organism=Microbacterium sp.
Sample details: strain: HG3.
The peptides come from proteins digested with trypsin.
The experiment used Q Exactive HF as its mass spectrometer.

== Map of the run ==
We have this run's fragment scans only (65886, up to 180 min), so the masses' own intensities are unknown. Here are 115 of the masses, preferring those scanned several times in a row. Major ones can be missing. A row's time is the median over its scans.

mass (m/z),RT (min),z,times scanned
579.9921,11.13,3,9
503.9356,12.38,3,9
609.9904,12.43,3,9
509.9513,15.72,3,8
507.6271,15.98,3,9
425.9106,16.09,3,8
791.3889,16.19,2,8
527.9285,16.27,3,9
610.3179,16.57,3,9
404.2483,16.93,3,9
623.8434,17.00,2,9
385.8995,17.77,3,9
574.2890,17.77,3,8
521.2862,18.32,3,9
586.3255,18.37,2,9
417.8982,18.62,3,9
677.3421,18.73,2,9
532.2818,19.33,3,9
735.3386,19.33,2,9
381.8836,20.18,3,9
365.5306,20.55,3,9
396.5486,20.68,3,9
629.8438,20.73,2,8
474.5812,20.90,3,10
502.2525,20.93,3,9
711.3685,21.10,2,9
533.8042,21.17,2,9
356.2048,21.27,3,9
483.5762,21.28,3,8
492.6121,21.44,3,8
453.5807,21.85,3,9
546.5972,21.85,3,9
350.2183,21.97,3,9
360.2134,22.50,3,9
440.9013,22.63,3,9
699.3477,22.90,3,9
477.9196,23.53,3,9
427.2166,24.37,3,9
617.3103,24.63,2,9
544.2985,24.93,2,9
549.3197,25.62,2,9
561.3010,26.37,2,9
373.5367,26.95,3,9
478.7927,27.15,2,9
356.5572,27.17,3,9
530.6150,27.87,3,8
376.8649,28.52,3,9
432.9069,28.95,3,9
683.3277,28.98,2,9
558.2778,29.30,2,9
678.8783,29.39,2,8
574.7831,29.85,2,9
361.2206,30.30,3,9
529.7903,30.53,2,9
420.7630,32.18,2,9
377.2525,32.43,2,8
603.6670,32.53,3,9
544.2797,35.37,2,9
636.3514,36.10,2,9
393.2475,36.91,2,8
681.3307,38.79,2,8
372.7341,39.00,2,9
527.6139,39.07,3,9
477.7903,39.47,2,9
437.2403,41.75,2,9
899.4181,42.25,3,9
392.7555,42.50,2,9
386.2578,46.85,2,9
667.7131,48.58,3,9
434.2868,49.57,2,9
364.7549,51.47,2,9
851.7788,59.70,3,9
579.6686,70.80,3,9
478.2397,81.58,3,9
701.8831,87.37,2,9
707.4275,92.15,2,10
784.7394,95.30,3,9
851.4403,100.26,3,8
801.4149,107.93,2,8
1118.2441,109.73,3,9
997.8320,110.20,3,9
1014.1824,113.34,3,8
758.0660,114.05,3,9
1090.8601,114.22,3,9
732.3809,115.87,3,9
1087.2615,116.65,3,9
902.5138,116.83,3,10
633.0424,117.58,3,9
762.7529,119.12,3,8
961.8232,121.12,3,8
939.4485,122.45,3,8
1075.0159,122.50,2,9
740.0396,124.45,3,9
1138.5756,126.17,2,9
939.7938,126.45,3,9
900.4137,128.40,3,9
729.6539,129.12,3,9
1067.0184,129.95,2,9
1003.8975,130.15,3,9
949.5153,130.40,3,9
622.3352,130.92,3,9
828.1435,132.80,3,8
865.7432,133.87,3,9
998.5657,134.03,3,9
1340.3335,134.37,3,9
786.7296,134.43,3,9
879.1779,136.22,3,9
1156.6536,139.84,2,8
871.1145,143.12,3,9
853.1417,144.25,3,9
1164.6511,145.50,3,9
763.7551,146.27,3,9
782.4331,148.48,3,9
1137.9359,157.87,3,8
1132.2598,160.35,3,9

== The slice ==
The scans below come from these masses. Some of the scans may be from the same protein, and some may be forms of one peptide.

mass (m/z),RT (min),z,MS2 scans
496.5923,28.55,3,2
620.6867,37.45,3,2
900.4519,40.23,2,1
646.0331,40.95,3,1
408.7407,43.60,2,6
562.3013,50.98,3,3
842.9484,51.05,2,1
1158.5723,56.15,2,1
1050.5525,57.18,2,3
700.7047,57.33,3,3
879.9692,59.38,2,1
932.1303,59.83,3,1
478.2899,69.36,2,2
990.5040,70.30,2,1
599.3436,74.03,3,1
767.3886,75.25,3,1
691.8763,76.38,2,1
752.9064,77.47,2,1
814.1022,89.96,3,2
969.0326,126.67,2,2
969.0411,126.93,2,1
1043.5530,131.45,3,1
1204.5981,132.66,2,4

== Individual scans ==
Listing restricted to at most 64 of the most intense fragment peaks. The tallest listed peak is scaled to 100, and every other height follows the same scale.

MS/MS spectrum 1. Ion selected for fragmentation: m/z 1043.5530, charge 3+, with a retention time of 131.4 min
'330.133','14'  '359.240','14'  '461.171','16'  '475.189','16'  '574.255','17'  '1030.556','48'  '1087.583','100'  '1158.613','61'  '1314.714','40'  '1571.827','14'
Plausible peptides:
* M[+15.9949]IDDVPILESLQSVGSIGVAGPTSLASDALR with an M+1 precursor (very weak, 35%)
* MIDDVP[+15.9949]ILESLQSVGSIGVAGPTSLASDALR with an M+1 precursor (very weak, 25%)
Source protein: Cell division protein FtsK (MLI01_16240, A0A4Y4B7H6, Microbacterium maritypicum), if the peptide is right
Peak assignments for the leading candidate:
330.13	internal DDV
359.24	y(3)
1030.56	y(10)
1087.58	y(11)
1158.61	y(12)
1314.71	y(14)
1571.83	y(17)

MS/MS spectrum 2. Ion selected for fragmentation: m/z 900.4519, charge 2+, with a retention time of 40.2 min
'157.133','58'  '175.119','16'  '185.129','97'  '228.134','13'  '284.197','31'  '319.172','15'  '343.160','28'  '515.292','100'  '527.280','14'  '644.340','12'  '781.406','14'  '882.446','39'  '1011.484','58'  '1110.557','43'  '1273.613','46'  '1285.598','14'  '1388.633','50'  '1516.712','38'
Plausible peptides:
* AIVQDYVETHEPVGSR (very strong, 99%)
Source protein: Heat-inducible transcription repressor HrcA (hrcA, A0AAJ5VDX5, Microbacterium maritypicum)
Peak assignments:
157.13	a(2)
175.12	y(1)
185.13	b(2)
228.13	internal VQ
284.20	b(3)
319.17	y(3)
343.16	internal VQD
515.29	y(5)
527.28	b(5)
644.34	y(6)
781.41	y(7)
882.45	y(8)
1011.48	y(9)
1110.56	y(10)
1273.61	y(11)
1285.60	b(11)
1388.63	y(12)
1516.71	y(13)

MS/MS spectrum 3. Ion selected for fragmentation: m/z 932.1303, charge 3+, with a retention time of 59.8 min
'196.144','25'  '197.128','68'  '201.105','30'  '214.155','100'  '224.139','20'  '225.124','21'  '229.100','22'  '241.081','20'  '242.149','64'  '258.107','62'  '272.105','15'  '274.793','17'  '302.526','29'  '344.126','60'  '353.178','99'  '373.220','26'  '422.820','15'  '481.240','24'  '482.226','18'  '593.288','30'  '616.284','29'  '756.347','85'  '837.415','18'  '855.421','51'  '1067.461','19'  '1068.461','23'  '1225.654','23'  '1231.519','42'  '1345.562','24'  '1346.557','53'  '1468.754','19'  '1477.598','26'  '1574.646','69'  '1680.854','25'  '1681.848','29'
Plausible peptides:
* QLQEPAYFHPDKDGSLLVYGTSGSGK (strong, 90%)
Source protein: Cell division protein FtsK (MLI01_16240, A0A4Y4B7H6, Microbacterium maritypicum)
Peak assignments:
214.16	a(2)
224.14	b(2)-H2O
225.12	b(2)-NH3
242.15	b(2)
258.11	internal QE
353.18	b(3)-NH3
481.24	b(4)-H2O
482.23	b(4)-NH3
593.29	y(7)
616.28	internal PAYFH
756.35	y(8)
837.42	y(9)-H2O
855.42	y(9)
1225.65	y(13)
1468.75	y(15)
1680.85	y(17)
1681.85	y(17) isotope

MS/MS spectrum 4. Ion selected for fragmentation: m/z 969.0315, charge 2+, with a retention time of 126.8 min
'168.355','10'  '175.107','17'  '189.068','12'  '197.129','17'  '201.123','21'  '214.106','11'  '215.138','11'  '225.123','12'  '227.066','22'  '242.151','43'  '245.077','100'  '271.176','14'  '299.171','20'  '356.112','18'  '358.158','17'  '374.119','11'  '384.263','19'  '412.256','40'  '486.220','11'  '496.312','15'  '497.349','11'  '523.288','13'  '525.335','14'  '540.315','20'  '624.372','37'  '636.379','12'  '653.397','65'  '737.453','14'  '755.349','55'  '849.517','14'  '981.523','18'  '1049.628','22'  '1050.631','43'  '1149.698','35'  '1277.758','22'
Plausible peptides:
* IGAGLLQPVSLVQLEDEVG (strong, 90%)
Peak assignments:
175.11	y(2)
242.15	b(3)
271.18	a(4)
299.17	b(4)
358.16	internal LED
374.12	internal EDE
384.26	a(5)
412.26	b(5)
486.22	internal QLED
496.31	internal PVSLV
525.34	b(6)
624.37	internal PVSLVQ
636.38	b(7)-NH3
653.40	b(7)
849.52	b(9)
1049.63	b(11)

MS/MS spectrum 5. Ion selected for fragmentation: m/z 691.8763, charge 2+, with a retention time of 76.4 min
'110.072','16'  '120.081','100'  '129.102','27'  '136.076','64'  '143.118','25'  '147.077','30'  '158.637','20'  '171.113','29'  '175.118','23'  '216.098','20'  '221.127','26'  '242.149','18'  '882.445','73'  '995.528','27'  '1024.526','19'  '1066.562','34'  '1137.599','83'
Plausible peptides:
* LQEHVAGFLAAVAG (strong, 90%)
Peak assignments:
110.07	immonium H
120.08	immonium F
143.12	internal VA-CO
147.08	y(2)
171.11	internal VA
242.15	b(2)
882.45	b(8)
995.53	b(9)
1066.56	b(10)
1137.60	b(11)

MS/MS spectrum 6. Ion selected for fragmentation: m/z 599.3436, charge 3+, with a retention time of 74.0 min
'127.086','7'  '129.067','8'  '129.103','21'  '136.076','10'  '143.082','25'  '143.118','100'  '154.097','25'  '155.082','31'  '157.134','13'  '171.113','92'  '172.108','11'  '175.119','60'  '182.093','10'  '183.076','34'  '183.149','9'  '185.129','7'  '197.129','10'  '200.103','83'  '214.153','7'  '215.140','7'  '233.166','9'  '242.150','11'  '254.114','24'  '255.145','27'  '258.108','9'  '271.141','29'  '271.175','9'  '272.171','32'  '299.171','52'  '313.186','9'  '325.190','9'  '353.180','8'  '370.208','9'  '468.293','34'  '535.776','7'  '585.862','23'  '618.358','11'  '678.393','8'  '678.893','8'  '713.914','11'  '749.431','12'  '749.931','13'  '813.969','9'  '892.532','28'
Plausible peptides:
* VAQAAADFLTALRPVPR (strong, 90%)
Source protein: Sugar-binding transcriptional regulator (NMQ05_07525, A0ACD4B9P1, Microbacterium maritypicum)
Peak assignments:
143.08	internal AA
143.12	a(2)
157.13	internal AL-CO
171.11	b(2)
172.11	internal AQ-CO
175.12	y(1)
185.13	internal AL
197.13	internal PV
200.10	internal AQ
215.14	internal LT
255.15	y(2)-NH3
258.11	internal AAD
271.14	internal AQA
271.18	a(3)
272.17	y(2)
299.17	b(3)
353.18	b(4)-NH3
370.21	b(4)
468.29	y(4)
678.39	y(12) 2+
678.89	y(12) 2+ isotope
713.91	y(13) 2+
749.43	y(14) 2+
749.93	y(14) 2+ isotope
892.53	y(8)-NH3

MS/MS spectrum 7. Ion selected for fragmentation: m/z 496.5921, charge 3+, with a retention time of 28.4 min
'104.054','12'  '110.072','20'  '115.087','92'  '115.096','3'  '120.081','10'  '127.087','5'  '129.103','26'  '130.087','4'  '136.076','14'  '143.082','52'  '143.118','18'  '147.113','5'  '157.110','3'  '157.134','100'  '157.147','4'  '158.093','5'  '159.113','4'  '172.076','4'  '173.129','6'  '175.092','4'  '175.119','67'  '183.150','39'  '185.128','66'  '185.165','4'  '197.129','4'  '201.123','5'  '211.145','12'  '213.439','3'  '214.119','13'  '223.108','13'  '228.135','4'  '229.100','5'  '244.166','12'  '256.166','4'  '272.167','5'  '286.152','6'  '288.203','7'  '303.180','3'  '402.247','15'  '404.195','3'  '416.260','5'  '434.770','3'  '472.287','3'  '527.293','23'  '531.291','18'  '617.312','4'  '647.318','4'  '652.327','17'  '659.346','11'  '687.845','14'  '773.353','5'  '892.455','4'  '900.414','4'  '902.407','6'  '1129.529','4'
Plausible peptides:
* LAAAMLRDDEVQR (very strong, 99%)
Peak assignments:
104.05	immonium M
115.09	internal AA-CO
143.08	internal AA
157.11	y(1)-H2O
157.13	a(2)
158.09	y(1)-NH3
175.12	y(1)
185.13	b(2)
214.12	internal AAA
228.14	internal VQ
256.17	b(3)
286.15	y(2)-NH3
303.18	y(2)
402.25	y(3)
531.29	y(4)
652.33	y(11) 2+
687.85	y(12) 2+
900.41	y(7)-NH3

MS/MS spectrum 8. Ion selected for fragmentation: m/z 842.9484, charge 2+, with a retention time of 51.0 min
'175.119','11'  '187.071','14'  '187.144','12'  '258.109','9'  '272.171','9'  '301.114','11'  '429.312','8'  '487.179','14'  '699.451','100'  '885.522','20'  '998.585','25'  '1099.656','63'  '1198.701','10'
Plausible peptides:
* DAANDVTIADPLVSKR (very strong, 99%)
Source protein: Cell division protein FtsK (MLI01_16240, A0A4Y4B7H6, Microbacterium maritypicum)
Peak assignments:
175.12	y(1)
187.07	b(2)
258.11	b(3)
301.11	internal AND
487.18	b(5)
699.45	y(6)
885.52	y(8)
1099.66	y(10)

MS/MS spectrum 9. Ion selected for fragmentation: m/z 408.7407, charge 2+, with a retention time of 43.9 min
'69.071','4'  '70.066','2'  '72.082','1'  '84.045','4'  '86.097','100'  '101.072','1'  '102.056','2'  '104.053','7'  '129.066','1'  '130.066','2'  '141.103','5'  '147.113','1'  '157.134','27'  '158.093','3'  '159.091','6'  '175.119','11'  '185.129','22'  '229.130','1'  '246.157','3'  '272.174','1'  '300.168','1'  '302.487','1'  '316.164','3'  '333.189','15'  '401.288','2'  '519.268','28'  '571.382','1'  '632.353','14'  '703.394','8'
Plausible peptides:
* IAIWSAR (very strong, 99%)
Peak assignments:
86.10	immonium L/I
157.13	a(2)
158.09	y(1)-NH3
159.09	immonium W
175.12	y(1)
185.13	b(2)
229.13	y(2)-NH3
246.16	y(2)
316.16	y(3)-NH3
333.19	y(3)
519.27	y(4)
632.35	y(5)
703.39	y(6)

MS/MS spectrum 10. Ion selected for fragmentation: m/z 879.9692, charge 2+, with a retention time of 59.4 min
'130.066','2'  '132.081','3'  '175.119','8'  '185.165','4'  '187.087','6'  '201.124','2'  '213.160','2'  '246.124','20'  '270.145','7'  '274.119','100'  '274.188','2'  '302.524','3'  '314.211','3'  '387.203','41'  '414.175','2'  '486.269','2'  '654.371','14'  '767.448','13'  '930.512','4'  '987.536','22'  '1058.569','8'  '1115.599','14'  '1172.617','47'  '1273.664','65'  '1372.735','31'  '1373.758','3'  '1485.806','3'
Plausible peptides:
* SWIVTGGAGYIGSHVVR (very strong, 99%)
Peak assignments:
175.12	y(1)
185.17	internal IV-CO
201.12	internal VT
213.16	internal IV
246.12	a(2)
274.12	b(2)
274.19	y(2)
387.20	b(3)
486.27	b(4)
654.37	y(6)
767.45	y(7)
930.51	y(8)
987.54	y(9)
1058.57	y(10)
1115.60	y(11)
1172.62	y(12)
1273.66	y(13)
1372.74	y(14)
1485.81	y(15)

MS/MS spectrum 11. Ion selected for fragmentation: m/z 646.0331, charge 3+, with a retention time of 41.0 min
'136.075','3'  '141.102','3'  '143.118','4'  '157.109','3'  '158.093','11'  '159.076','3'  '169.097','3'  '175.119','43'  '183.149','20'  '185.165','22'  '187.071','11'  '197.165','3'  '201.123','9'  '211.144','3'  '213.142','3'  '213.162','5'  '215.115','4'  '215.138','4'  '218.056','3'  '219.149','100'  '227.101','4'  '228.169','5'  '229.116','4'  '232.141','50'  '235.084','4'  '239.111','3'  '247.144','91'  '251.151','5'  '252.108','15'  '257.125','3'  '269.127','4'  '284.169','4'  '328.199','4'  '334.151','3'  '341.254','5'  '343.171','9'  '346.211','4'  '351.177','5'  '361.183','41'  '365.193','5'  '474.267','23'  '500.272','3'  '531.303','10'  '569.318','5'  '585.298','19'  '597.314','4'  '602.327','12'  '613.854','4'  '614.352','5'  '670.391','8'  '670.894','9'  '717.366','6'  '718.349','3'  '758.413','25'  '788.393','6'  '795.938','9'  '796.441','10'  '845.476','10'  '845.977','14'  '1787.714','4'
Plausible peptides:
* VFVNHLAQLRPLSSAQR (strong, 90%)
Source protein: Heat-inducible transcription repressor HrcA (hrcA, A0AAJ5VDX5, Microbacterium maritypicum)
Peak assignments:
157.11	y(1)-H2O
158.09	y(1)-NH3
159.08	internal SA
175.12	y(1)
183.15	internal PL-CO
201.12	internal LS
211.14	internal PL
219.15	a(2)
247.14	b(2)
251.15	internal HL
252.11	internal NH
328.20	b(3)-H2O
346.21	b(3)
351.18	internal VNH
365.19	internal NHL
569.32	y(10)-H2O 2+
597.31	b(5)
613.85	y(11) 2+
614.35	y(11) 2+ isotope
670.39	y(12) 2+
670.89	y(12) 2+ isotope
758.41	y(7)
795.94	y(14) 2+
796.44	y(14) 2+ isotope
845.48	y(15) 2+
845.98	y(15) 2+ isotope

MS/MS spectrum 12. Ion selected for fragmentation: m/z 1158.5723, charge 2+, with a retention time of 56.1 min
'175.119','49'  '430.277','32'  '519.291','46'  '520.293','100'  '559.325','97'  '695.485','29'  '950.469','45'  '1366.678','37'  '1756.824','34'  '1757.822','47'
Plausible peptides:
* LQAAERGEQPVADEFDEALAR with an M+1 precursor (weak, 60%)
Peak assignments:
175.12	y(1)
430.28	y(4)
559.33	y(5)
950.47	y(8)
1756.82	b(16)
1757.82	b(16) isotope

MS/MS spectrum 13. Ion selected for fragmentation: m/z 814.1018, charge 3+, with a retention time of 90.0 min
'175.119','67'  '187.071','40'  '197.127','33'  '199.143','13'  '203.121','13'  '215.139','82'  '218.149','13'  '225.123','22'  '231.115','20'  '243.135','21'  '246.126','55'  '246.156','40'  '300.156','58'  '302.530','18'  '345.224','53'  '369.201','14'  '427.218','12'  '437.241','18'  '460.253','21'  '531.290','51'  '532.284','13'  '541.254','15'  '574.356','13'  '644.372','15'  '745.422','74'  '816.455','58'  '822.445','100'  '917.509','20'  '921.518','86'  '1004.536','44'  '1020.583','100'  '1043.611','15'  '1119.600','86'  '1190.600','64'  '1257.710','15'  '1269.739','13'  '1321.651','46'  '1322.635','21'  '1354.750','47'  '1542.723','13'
Plausible peptides:
* RPAAPLTDVVVMADSTATIADVAR (very strong, 99%)
Source protein: Cell division protein FtsK (MLI01_16240, A0A4Y4B7H6, Microbacterium maritypicum)
Peak assignments:
175.12	y(1)
187.07	internal AD
197.13	internal LT-H2O
199.14	internal VV
203.12	internal VM-CO
215.14	internal LT
231.12	internal VM
246.16	y(2)
300.16	internal IAD
345.22	y(3)
427.22	internal PLTD
460.25	y(4)
531.29	y(5)
644.37	y(6)
745.42	y(7)
816.46	y(8)
822.45	b(8)
917.51	y(9)
921.52	b(9)
1004.54	y(10)
1020.58	b(10)
1190.60	y(12)
1321.65	y(13)

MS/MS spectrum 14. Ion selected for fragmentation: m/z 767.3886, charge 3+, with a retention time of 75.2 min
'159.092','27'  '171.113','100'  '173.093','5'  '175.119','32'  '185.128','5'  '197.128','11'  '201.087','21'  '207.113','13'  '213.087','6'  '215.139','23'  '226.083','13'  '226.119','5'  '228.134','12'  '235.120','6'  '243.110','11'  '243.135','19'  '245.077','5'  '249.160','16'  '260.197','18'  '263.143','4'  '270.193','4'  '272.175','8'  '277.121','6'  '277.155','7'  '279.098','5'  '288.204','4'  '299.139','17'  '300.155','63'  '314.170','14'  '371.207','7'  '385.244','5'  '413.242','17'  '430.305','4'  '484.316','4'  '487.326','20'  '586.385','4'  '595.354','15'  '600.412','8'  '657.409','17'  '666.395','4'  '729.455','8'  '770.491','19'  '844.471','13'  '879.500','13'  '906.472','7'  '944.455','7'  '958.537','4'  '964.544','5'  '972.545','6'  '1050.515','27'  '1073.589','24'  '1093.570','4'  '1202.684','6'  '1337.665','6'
Plausible peptides:
* VAELYYDEDKTQDEIGGLLK with an M+1 precursor (very strong, 99%)
Source protein: Sugar-binding transcriptional regulator (NMQ05_07525, A0ACD4B9P1, Microbacterium maritypicum)
Peak assignments:
171.11	b(2)
228.13	internal IGG
260.20	y(2)
300.16	b(3)
314.17	internal AEL
385.24	a(4)
413.24	b(4)
430.31	y(4)
487.33	y(5)
600.41	y(6)
729.46	y(7)
844.47	y(8)
972.55	y(9)
1073.59	y(10)

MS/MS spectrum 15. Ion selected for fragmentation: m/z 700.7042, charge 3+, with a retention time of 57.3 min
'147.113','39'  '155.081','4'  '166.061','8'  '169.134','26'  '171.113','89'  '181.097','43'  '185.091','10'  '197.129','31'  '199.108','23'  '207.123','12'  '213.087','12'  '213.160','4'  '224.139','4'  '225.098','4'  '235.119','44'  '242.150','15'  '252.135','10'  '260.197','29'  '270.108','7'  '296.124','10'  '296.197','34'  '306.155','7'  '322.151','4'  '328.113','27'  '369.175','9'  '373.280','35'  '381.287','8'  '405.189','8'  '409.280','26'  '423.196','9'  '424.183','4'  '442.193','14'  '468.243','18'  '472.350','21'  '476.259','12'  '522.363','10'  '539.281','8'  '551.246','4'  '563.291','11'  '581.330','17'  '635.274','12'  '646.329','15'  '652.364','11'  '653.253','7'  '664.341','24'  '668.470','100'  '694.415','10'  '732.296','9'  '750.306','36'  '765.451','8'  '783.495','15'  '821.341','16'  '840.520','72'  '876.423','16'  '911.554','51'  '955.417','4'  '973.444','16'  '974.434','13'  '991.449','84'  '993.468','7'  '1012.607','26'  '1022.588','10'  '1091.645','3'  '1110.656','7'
Plausible peptides:
* GLAPHSTPDDPTAGDPVVLLK (very strong, 99%)
Peak assignments:
147.11	y(1)
169.13	internal PV-CO
171.11	b(2)
181.10	internal TP-H2O
185.09	internal PD-CO
197.13	internal PV
199.11	internal TP
207.12	internal PH-CO
213.09	internal PD
213.16	internal VL
224.14	b(3)-H2O
225.10	internal HS
235.12	internal PH
242.15	b(3)
260.20	y(2)
270.11	internal GDP
296.20	internal PVV
306.16	internal APH
322.15	internal PHS
328.11	internal PDD
369.18	internal GDPV
373.28	y(3)
409.28	internal PVVL
423.20	internal PHST
442.19	internal PTAGD
472.35	y(4)
476.26	b(5)
522.36	internal PVVLL
563.29	b(6)
635.27	internal PHSTPD
646.33	b(7)-H2O
664.34	b(7)
668.47	y(6)
783.50	y(7)
840.52	y(8)
876.42	b(9)
911.55	y(9)
973.44	b(10)-H2O
991.45	b(10)
1012.61	y(10)
1091.65	y(11)-H2O

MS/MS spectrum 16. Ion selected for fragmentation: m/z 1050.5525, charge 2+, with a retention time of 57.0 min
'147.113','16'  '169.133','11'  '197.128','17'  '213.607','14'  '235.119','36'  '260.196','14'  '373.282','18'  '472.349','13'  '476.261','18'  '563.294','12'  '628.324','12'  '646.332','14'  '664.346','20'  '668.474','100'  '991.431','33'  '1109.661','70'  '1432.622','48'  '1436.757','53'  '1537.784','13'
Same neutral mass as scan 15, in a different charge state and at about the same time. The peaks in common include scan 15's b(6), b(7), b(10), y(1), y(2), y(3), y(4) and y(6).
Plausible peptides:
* GLAPHSTPDDPTAGDPVVLLK (strong, 90%)
Peak assignments:
147.11	y(1)
169.13	internal PV-CO
197.13	internal PV
235.12	internal PH
260.20	y(2)
373.28	y(3)
472.35	y(4)
476.26	b(5)
563.29	b(6)
646.33	b(7)-H2O
664.35	b(7)
668.47	y(6)
991.43	b(10)
1109.66	y(11)
1432.62	b(15)
1436.76	y(14)
1537.78	y(15)

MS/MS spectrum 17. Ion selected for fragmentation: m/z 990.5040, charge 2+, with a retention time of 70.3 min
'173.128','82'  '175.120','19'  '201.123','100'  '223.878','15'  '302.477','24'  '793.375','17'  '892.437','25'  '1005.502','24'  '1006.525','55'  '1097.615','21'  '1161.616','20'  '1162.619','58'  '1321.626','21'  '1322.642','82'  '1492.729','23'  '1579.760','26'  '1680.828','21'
Plausible peptides: unidentified

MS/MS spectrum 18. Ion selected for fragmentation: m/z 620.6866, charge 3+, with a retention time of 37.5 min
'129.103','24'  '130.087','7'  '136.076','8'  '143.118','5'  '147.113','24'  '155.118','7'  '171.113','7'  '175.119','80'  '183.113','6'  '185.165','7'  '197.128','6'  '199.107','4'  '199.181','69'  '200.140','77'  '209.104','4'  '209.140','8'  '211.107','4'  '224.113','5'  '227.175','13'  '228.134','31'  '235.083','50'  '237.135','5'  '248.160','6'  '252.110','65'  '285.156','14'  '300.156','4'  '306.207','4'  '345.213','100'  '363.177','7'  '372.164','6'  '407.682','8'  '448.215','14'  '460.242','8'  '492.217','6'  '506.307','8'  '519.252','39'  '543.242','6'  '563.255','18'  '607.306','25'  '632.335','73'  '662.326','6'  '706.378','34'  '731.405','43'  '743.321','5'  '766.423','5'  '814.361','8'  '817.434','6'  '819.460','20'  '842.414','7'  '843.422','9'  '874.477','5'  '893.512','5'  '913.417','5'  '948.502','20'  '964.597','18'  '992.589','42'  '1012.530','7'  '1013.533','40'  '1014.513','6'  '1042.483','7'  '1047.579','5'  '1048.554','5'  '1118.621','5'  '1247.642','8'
Plausible peptides:
* ILGEGRPLGVHVIASADR (strong, 90%)
Source protein: Cell division protein FtsK (MLI01_16240, A0A4Y4B7H6, Microbacterium maritypicum)
Peak assignments:
175.12	y(1)
199.18	a(2)
227.18	b(2)
300.16	internal LGE
448.22	y(4)
519.25	y(5)
632.34	y(6)
731.41	y(7)
817.43	y(16) 2+
893.51	b(9)
964.60	a(10)
992.59	b(10)
Likely co-fragmented peptide: NHPGHAEAVEIVFDPTK (3+), giving y(1) 147.11, y(2) 248.16, b(2) 252.11, y(3) 345.21, y(4) 460.24, b(5) 543.24, y(5) 607.31, y(6) 706.38, b(7) 743.32, b(8) 814.36, y(7) 819.46, y(8) 948.50, y(9) 1047.58

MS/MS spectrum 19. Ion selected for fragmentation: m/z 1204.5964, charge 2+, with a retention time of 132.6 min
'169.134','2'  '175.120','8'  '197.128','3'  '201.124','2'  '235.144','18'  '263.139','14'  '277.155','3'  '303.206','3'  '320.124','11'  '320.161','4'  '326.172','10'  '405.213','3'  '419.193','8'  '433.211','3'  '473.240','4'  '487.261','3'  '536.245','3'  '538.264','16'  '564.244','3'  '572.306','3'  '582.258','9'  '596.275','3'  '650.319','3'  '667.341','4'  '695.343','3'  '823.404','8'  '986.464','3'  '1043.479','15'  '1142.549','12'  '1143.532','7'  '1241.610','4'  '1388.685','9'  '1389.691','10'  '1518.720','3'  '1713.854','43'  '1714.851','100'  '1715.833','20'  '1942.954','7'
Plausible peptides:
* YVGFDIPVEFVVGYGLDYAER (very strong, 99%)
Peak assignments:
169.13	internal PV-CO
175.12	y(1)
197.13	internal PV
235.14	a(2)
263.14	b(2)
320.12	internal GFD
320.16	b(3)
326.17	internal DIP
419.19	internal VGFD
433.21	internal GFDI
473.24	internal FDIP
538.26	y(4)
564.24	b(5)-H2O
572.31	internal PVEFV
582.26	b(5)
695.34	b(6)
823.40	y(7)
986.46	y(8)
1043.48	y(9)
1142.55	y(10)
1241.61	y(11)
1388.69	y(12)
1389.69	y(12) isotope
1713.85	y(15)

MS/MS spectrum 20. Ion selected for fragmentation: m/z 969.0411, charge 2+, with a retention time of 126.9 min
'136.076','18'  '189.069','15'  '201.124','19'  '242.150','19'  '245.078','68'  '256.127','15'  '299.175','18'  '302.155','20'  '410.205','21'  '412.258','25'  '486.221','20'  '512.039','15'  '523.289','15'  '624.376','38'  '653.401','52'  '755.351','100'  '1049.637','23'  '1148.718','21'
Same precursor as scan 4 and at about the same time. Shared peaks include scan 4's b(3), b(4), b(5), b(7) and b(11).
Plausible peptides:
* IGAGLLQPVSLVQLEDEVG (strong, 90%)
Peak assignments:
242.15	b(3)
299.18	b(4)
412.26	b(5)
486.22	internal QLED
624.38	internal PVSLVQ
653.40	b(7)
1049.64	b(11)
1148.72	b(12)

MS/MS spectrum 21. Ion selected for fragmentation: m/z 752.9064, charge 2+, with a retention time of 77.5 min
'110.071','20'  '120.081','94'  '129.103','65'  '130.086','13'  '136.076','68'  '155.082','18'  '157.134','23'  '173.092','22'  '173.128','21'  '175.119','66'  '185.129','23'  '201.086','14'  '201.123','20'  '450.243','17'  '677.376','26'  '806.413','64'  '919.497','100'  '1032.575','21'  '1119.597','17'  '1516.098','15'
Plausible peptides:
* LASNSLLEGAVFGAR (very strong, 99%)
Source protein: L-aspartate oxidase (MTE01_21190, A0A4Y3QLN7, Microbacterium testaceum)
Peak assignments:
120.08	immonium F
157.13	a(2)
173.13	internal SL-CO
175.12	y(1)
185.13	b(2)
201.12	internal SL
450.24	y(4)
677.38	y(7)
806.41	y(8)
919.50	y(9)
1032.58	y(10)
1119.60	y(11)

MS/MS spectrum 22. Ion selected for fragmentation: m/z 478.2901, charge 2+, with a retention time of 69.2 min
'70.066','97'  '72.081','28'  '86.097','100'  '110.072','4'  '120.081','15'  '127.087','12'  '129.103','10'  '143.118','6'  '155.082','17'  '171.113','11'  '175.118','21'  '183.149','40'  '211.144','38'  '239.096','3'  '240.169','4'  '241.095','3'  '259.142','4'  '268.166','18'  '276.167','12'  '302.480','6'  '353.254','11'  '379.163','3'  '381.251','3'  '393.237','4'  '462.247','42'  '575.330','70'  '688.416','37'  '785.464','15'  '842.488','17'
Plausible peptides:
* LGPLLWTR (very strong, 99%)
Source protein: Cell division protein FtsK (MLI01_16240, A0A4Y4B7H6, Microbacterium maritypicum)
Peak assignments:
70.07	immonium P
86.10	immonium L/I
127.09	internal GP-CO
143.12	a(2)
155.08	internal GP
171.11	b(2)
175.12	y(1)
183.15	internal PL-CO
211.14	internal PL
240.17	a(3)
259.14	y(2)-NH3
268.17	b(3)
276.17	y(2)
353.25	a(4)
381.25	b(4)
393.24	y(6) 2+
462.25	y(3)
575.33	y(4)
688.42	y(5)
785.46	y(6)
842.49	y(7)

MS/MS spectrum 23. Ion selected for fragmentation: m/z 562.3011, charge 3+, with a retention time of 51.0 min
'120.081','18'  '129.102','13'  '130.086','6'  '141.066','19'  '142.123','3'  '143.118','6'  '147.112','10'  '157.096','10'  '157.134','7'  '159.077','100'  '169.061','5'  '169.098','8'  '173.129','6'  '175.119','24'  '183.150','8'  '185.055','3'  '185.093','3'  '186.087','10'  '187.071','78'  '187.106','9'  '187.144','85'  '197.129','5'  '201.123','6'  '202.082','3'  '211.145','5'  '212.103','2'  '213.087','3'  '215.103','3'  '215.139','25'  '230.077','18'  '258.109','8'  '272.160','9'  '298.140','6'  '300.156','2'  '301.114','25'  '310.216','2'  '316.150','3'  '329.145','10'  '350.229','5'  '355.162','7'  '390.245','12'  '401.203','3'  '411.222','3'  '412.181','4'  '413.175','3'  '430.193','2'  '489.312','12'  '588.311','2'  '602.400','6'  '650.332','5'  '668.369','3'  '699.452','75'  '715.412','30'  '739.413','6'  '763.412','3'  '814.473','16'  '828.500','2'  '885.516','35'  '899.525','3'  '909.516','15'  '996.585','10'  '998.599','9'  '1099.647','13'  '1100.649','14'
The same neutral mass as scan 8, at another charge and at about the same time. The peaks in common include scan 8's b(2), b(3), y(1), y(6), y(8) and y(10).
Plausible peptides:
* DAANDVTIADPLVSKR (very strong, 99%)
Source protein: Cell division protein FtsK (MLI01_16240, A0A4Y4B7H6, Microbacterium maritypicum)
Peak assignments:
159.08	a(2)
169.06	b(2)-H2O
169.10	internal VS-H2O
173.13	internal VT-CO
175.12	y(1)
183.15	internal PL-CO
185.09	internal DP-CO
186.09	internal AN
187.07	b(2)
187.11	internal VS
187.14	internal TI-CO
197.13	internal TI-H2O
201.12	internal VT
202.08	internal ND-CO
211.15	internal PL
213.09	internal DP
215.10	internal DV
215.14	internal TI
230.08	internal ND
258.11	b(3)
298.14	internal DVT-H2O
300.16	internal IAD
301.11	internal AND
316.15	internal DVT
329.15	internal NDV
350.23	y(6) 2+
390.25	y(3)
401.20	internal TIAD
430.19	internal NDVT
489.31	y(4)
602.40	y(5)
699.45	y(6)
814.47	y(7)
885.52	y(8)
998.60	y(9)
1099.65	y(10)
1100.65	y(10) isotope

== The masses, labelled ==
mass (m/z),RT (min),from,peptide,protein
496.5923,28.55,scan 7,LAAAMLRDDEVQR,-
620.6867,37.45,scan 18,ILGEGRPLGVHVIASADR,Cell division protein FtsK (A0A4Y4B7H6)
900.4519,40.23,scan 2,AIVQDYVETHEPVGSR,hrcA
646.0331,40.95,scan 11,VFVNHLAQLRPLSSAQR,hrcA
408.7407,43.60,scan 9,IAIWSAR,-
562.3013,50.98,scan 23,DAANDVTIADPLVSKR,Cell division protein FtsK (A0A4Y4B7H6)
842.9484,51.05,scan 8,DAANDVTIADPLVSKR,Cell division protein FtsK (A0A4Y4B7H6)
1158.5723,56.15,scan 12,LQAAERGEQPVADEFDEALAR with an M+1 precursor (uncertain),-
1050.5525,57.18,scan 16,GLAPHSTPDDPTAGDPVVLLK,-
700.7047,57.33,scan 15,GLAPHSTPDDPTAGDPVVLLK,-
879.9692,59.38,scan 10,SWIVTGGAGYIGSHVVR,-
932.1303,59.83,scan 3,QLQEPAYFHPDKDGSLLVYGTSGSGK,Cell division protein FtsK (A0A4Y4B7H6)
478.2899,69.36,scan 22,LGPLLWTR,Cell division protein FtsK (A0A4Y4B7H6)
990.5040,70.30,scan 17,unassigned,-
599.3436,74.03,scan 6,VAQAAADFLTALRPVPR,Sugar-binding transcriptional regulator (A0ACD4B9P1)
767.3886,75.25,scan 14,VAELYYDEDKTQDEIGGLLK with an M+1 precursor,Sugar-binding transcriptional regulator (A0ACD4B9P1)
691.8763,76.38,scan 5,LQEHVAGFLAAVAG,-
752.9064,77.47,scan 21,LASNSLLEGAVFGAR,L-aspartate oxidase (A0A4Y3QLN7)
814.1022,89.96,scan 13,RPAAPLTDVVVMADSTATIADVAR,Cell division protein FtsK (A0A4Y4B7H6)
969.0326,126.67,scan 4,IGAGLLQPVSLVQLEDEVG,-
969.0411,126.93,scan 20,IGAGLLQPVSLVQLEDEVG,-
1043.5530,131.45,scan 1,M[+15.9949]IDDVPILESLQSVGSIGVAGPTSLASDALR with an M+1 precursor (only a guess),"Cell division protein FtsK (A0A4Y4B7H6), if the peptide is right"
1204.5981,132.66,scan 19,YVGFDIPVEFVVGYGLDYAER,-

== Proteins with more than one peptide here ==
- Scans 2 and 11: 2 peptides of Heat-inducible transcription repressor HrcA (hrcA, A0AAJ5VDX5, Microbacterium maritypicum). These scans cover residues 12-27 and 73-89 of its 343 residues.
- Scans 3, 8, 13, 18, 22 and 23: 5 peptides of Cell division protein FtsK (MLI01_16240, A0A4Y4B7H6, Microbacterium maritypicum). These scans cover residues 9-32, 130-145, 343-350, 1023-1048 and 1171-1188 of its 1499 residues. Scan 1 may belong here too.
- Scans 6 and 14: 2 peptides of Sugar-binding transcriptional regulator (NMQ05_07525, A0ACD4B9P1, Microbacterium maritypicum). These scans cover residues 10-29 and 91-107 of its 311 residues.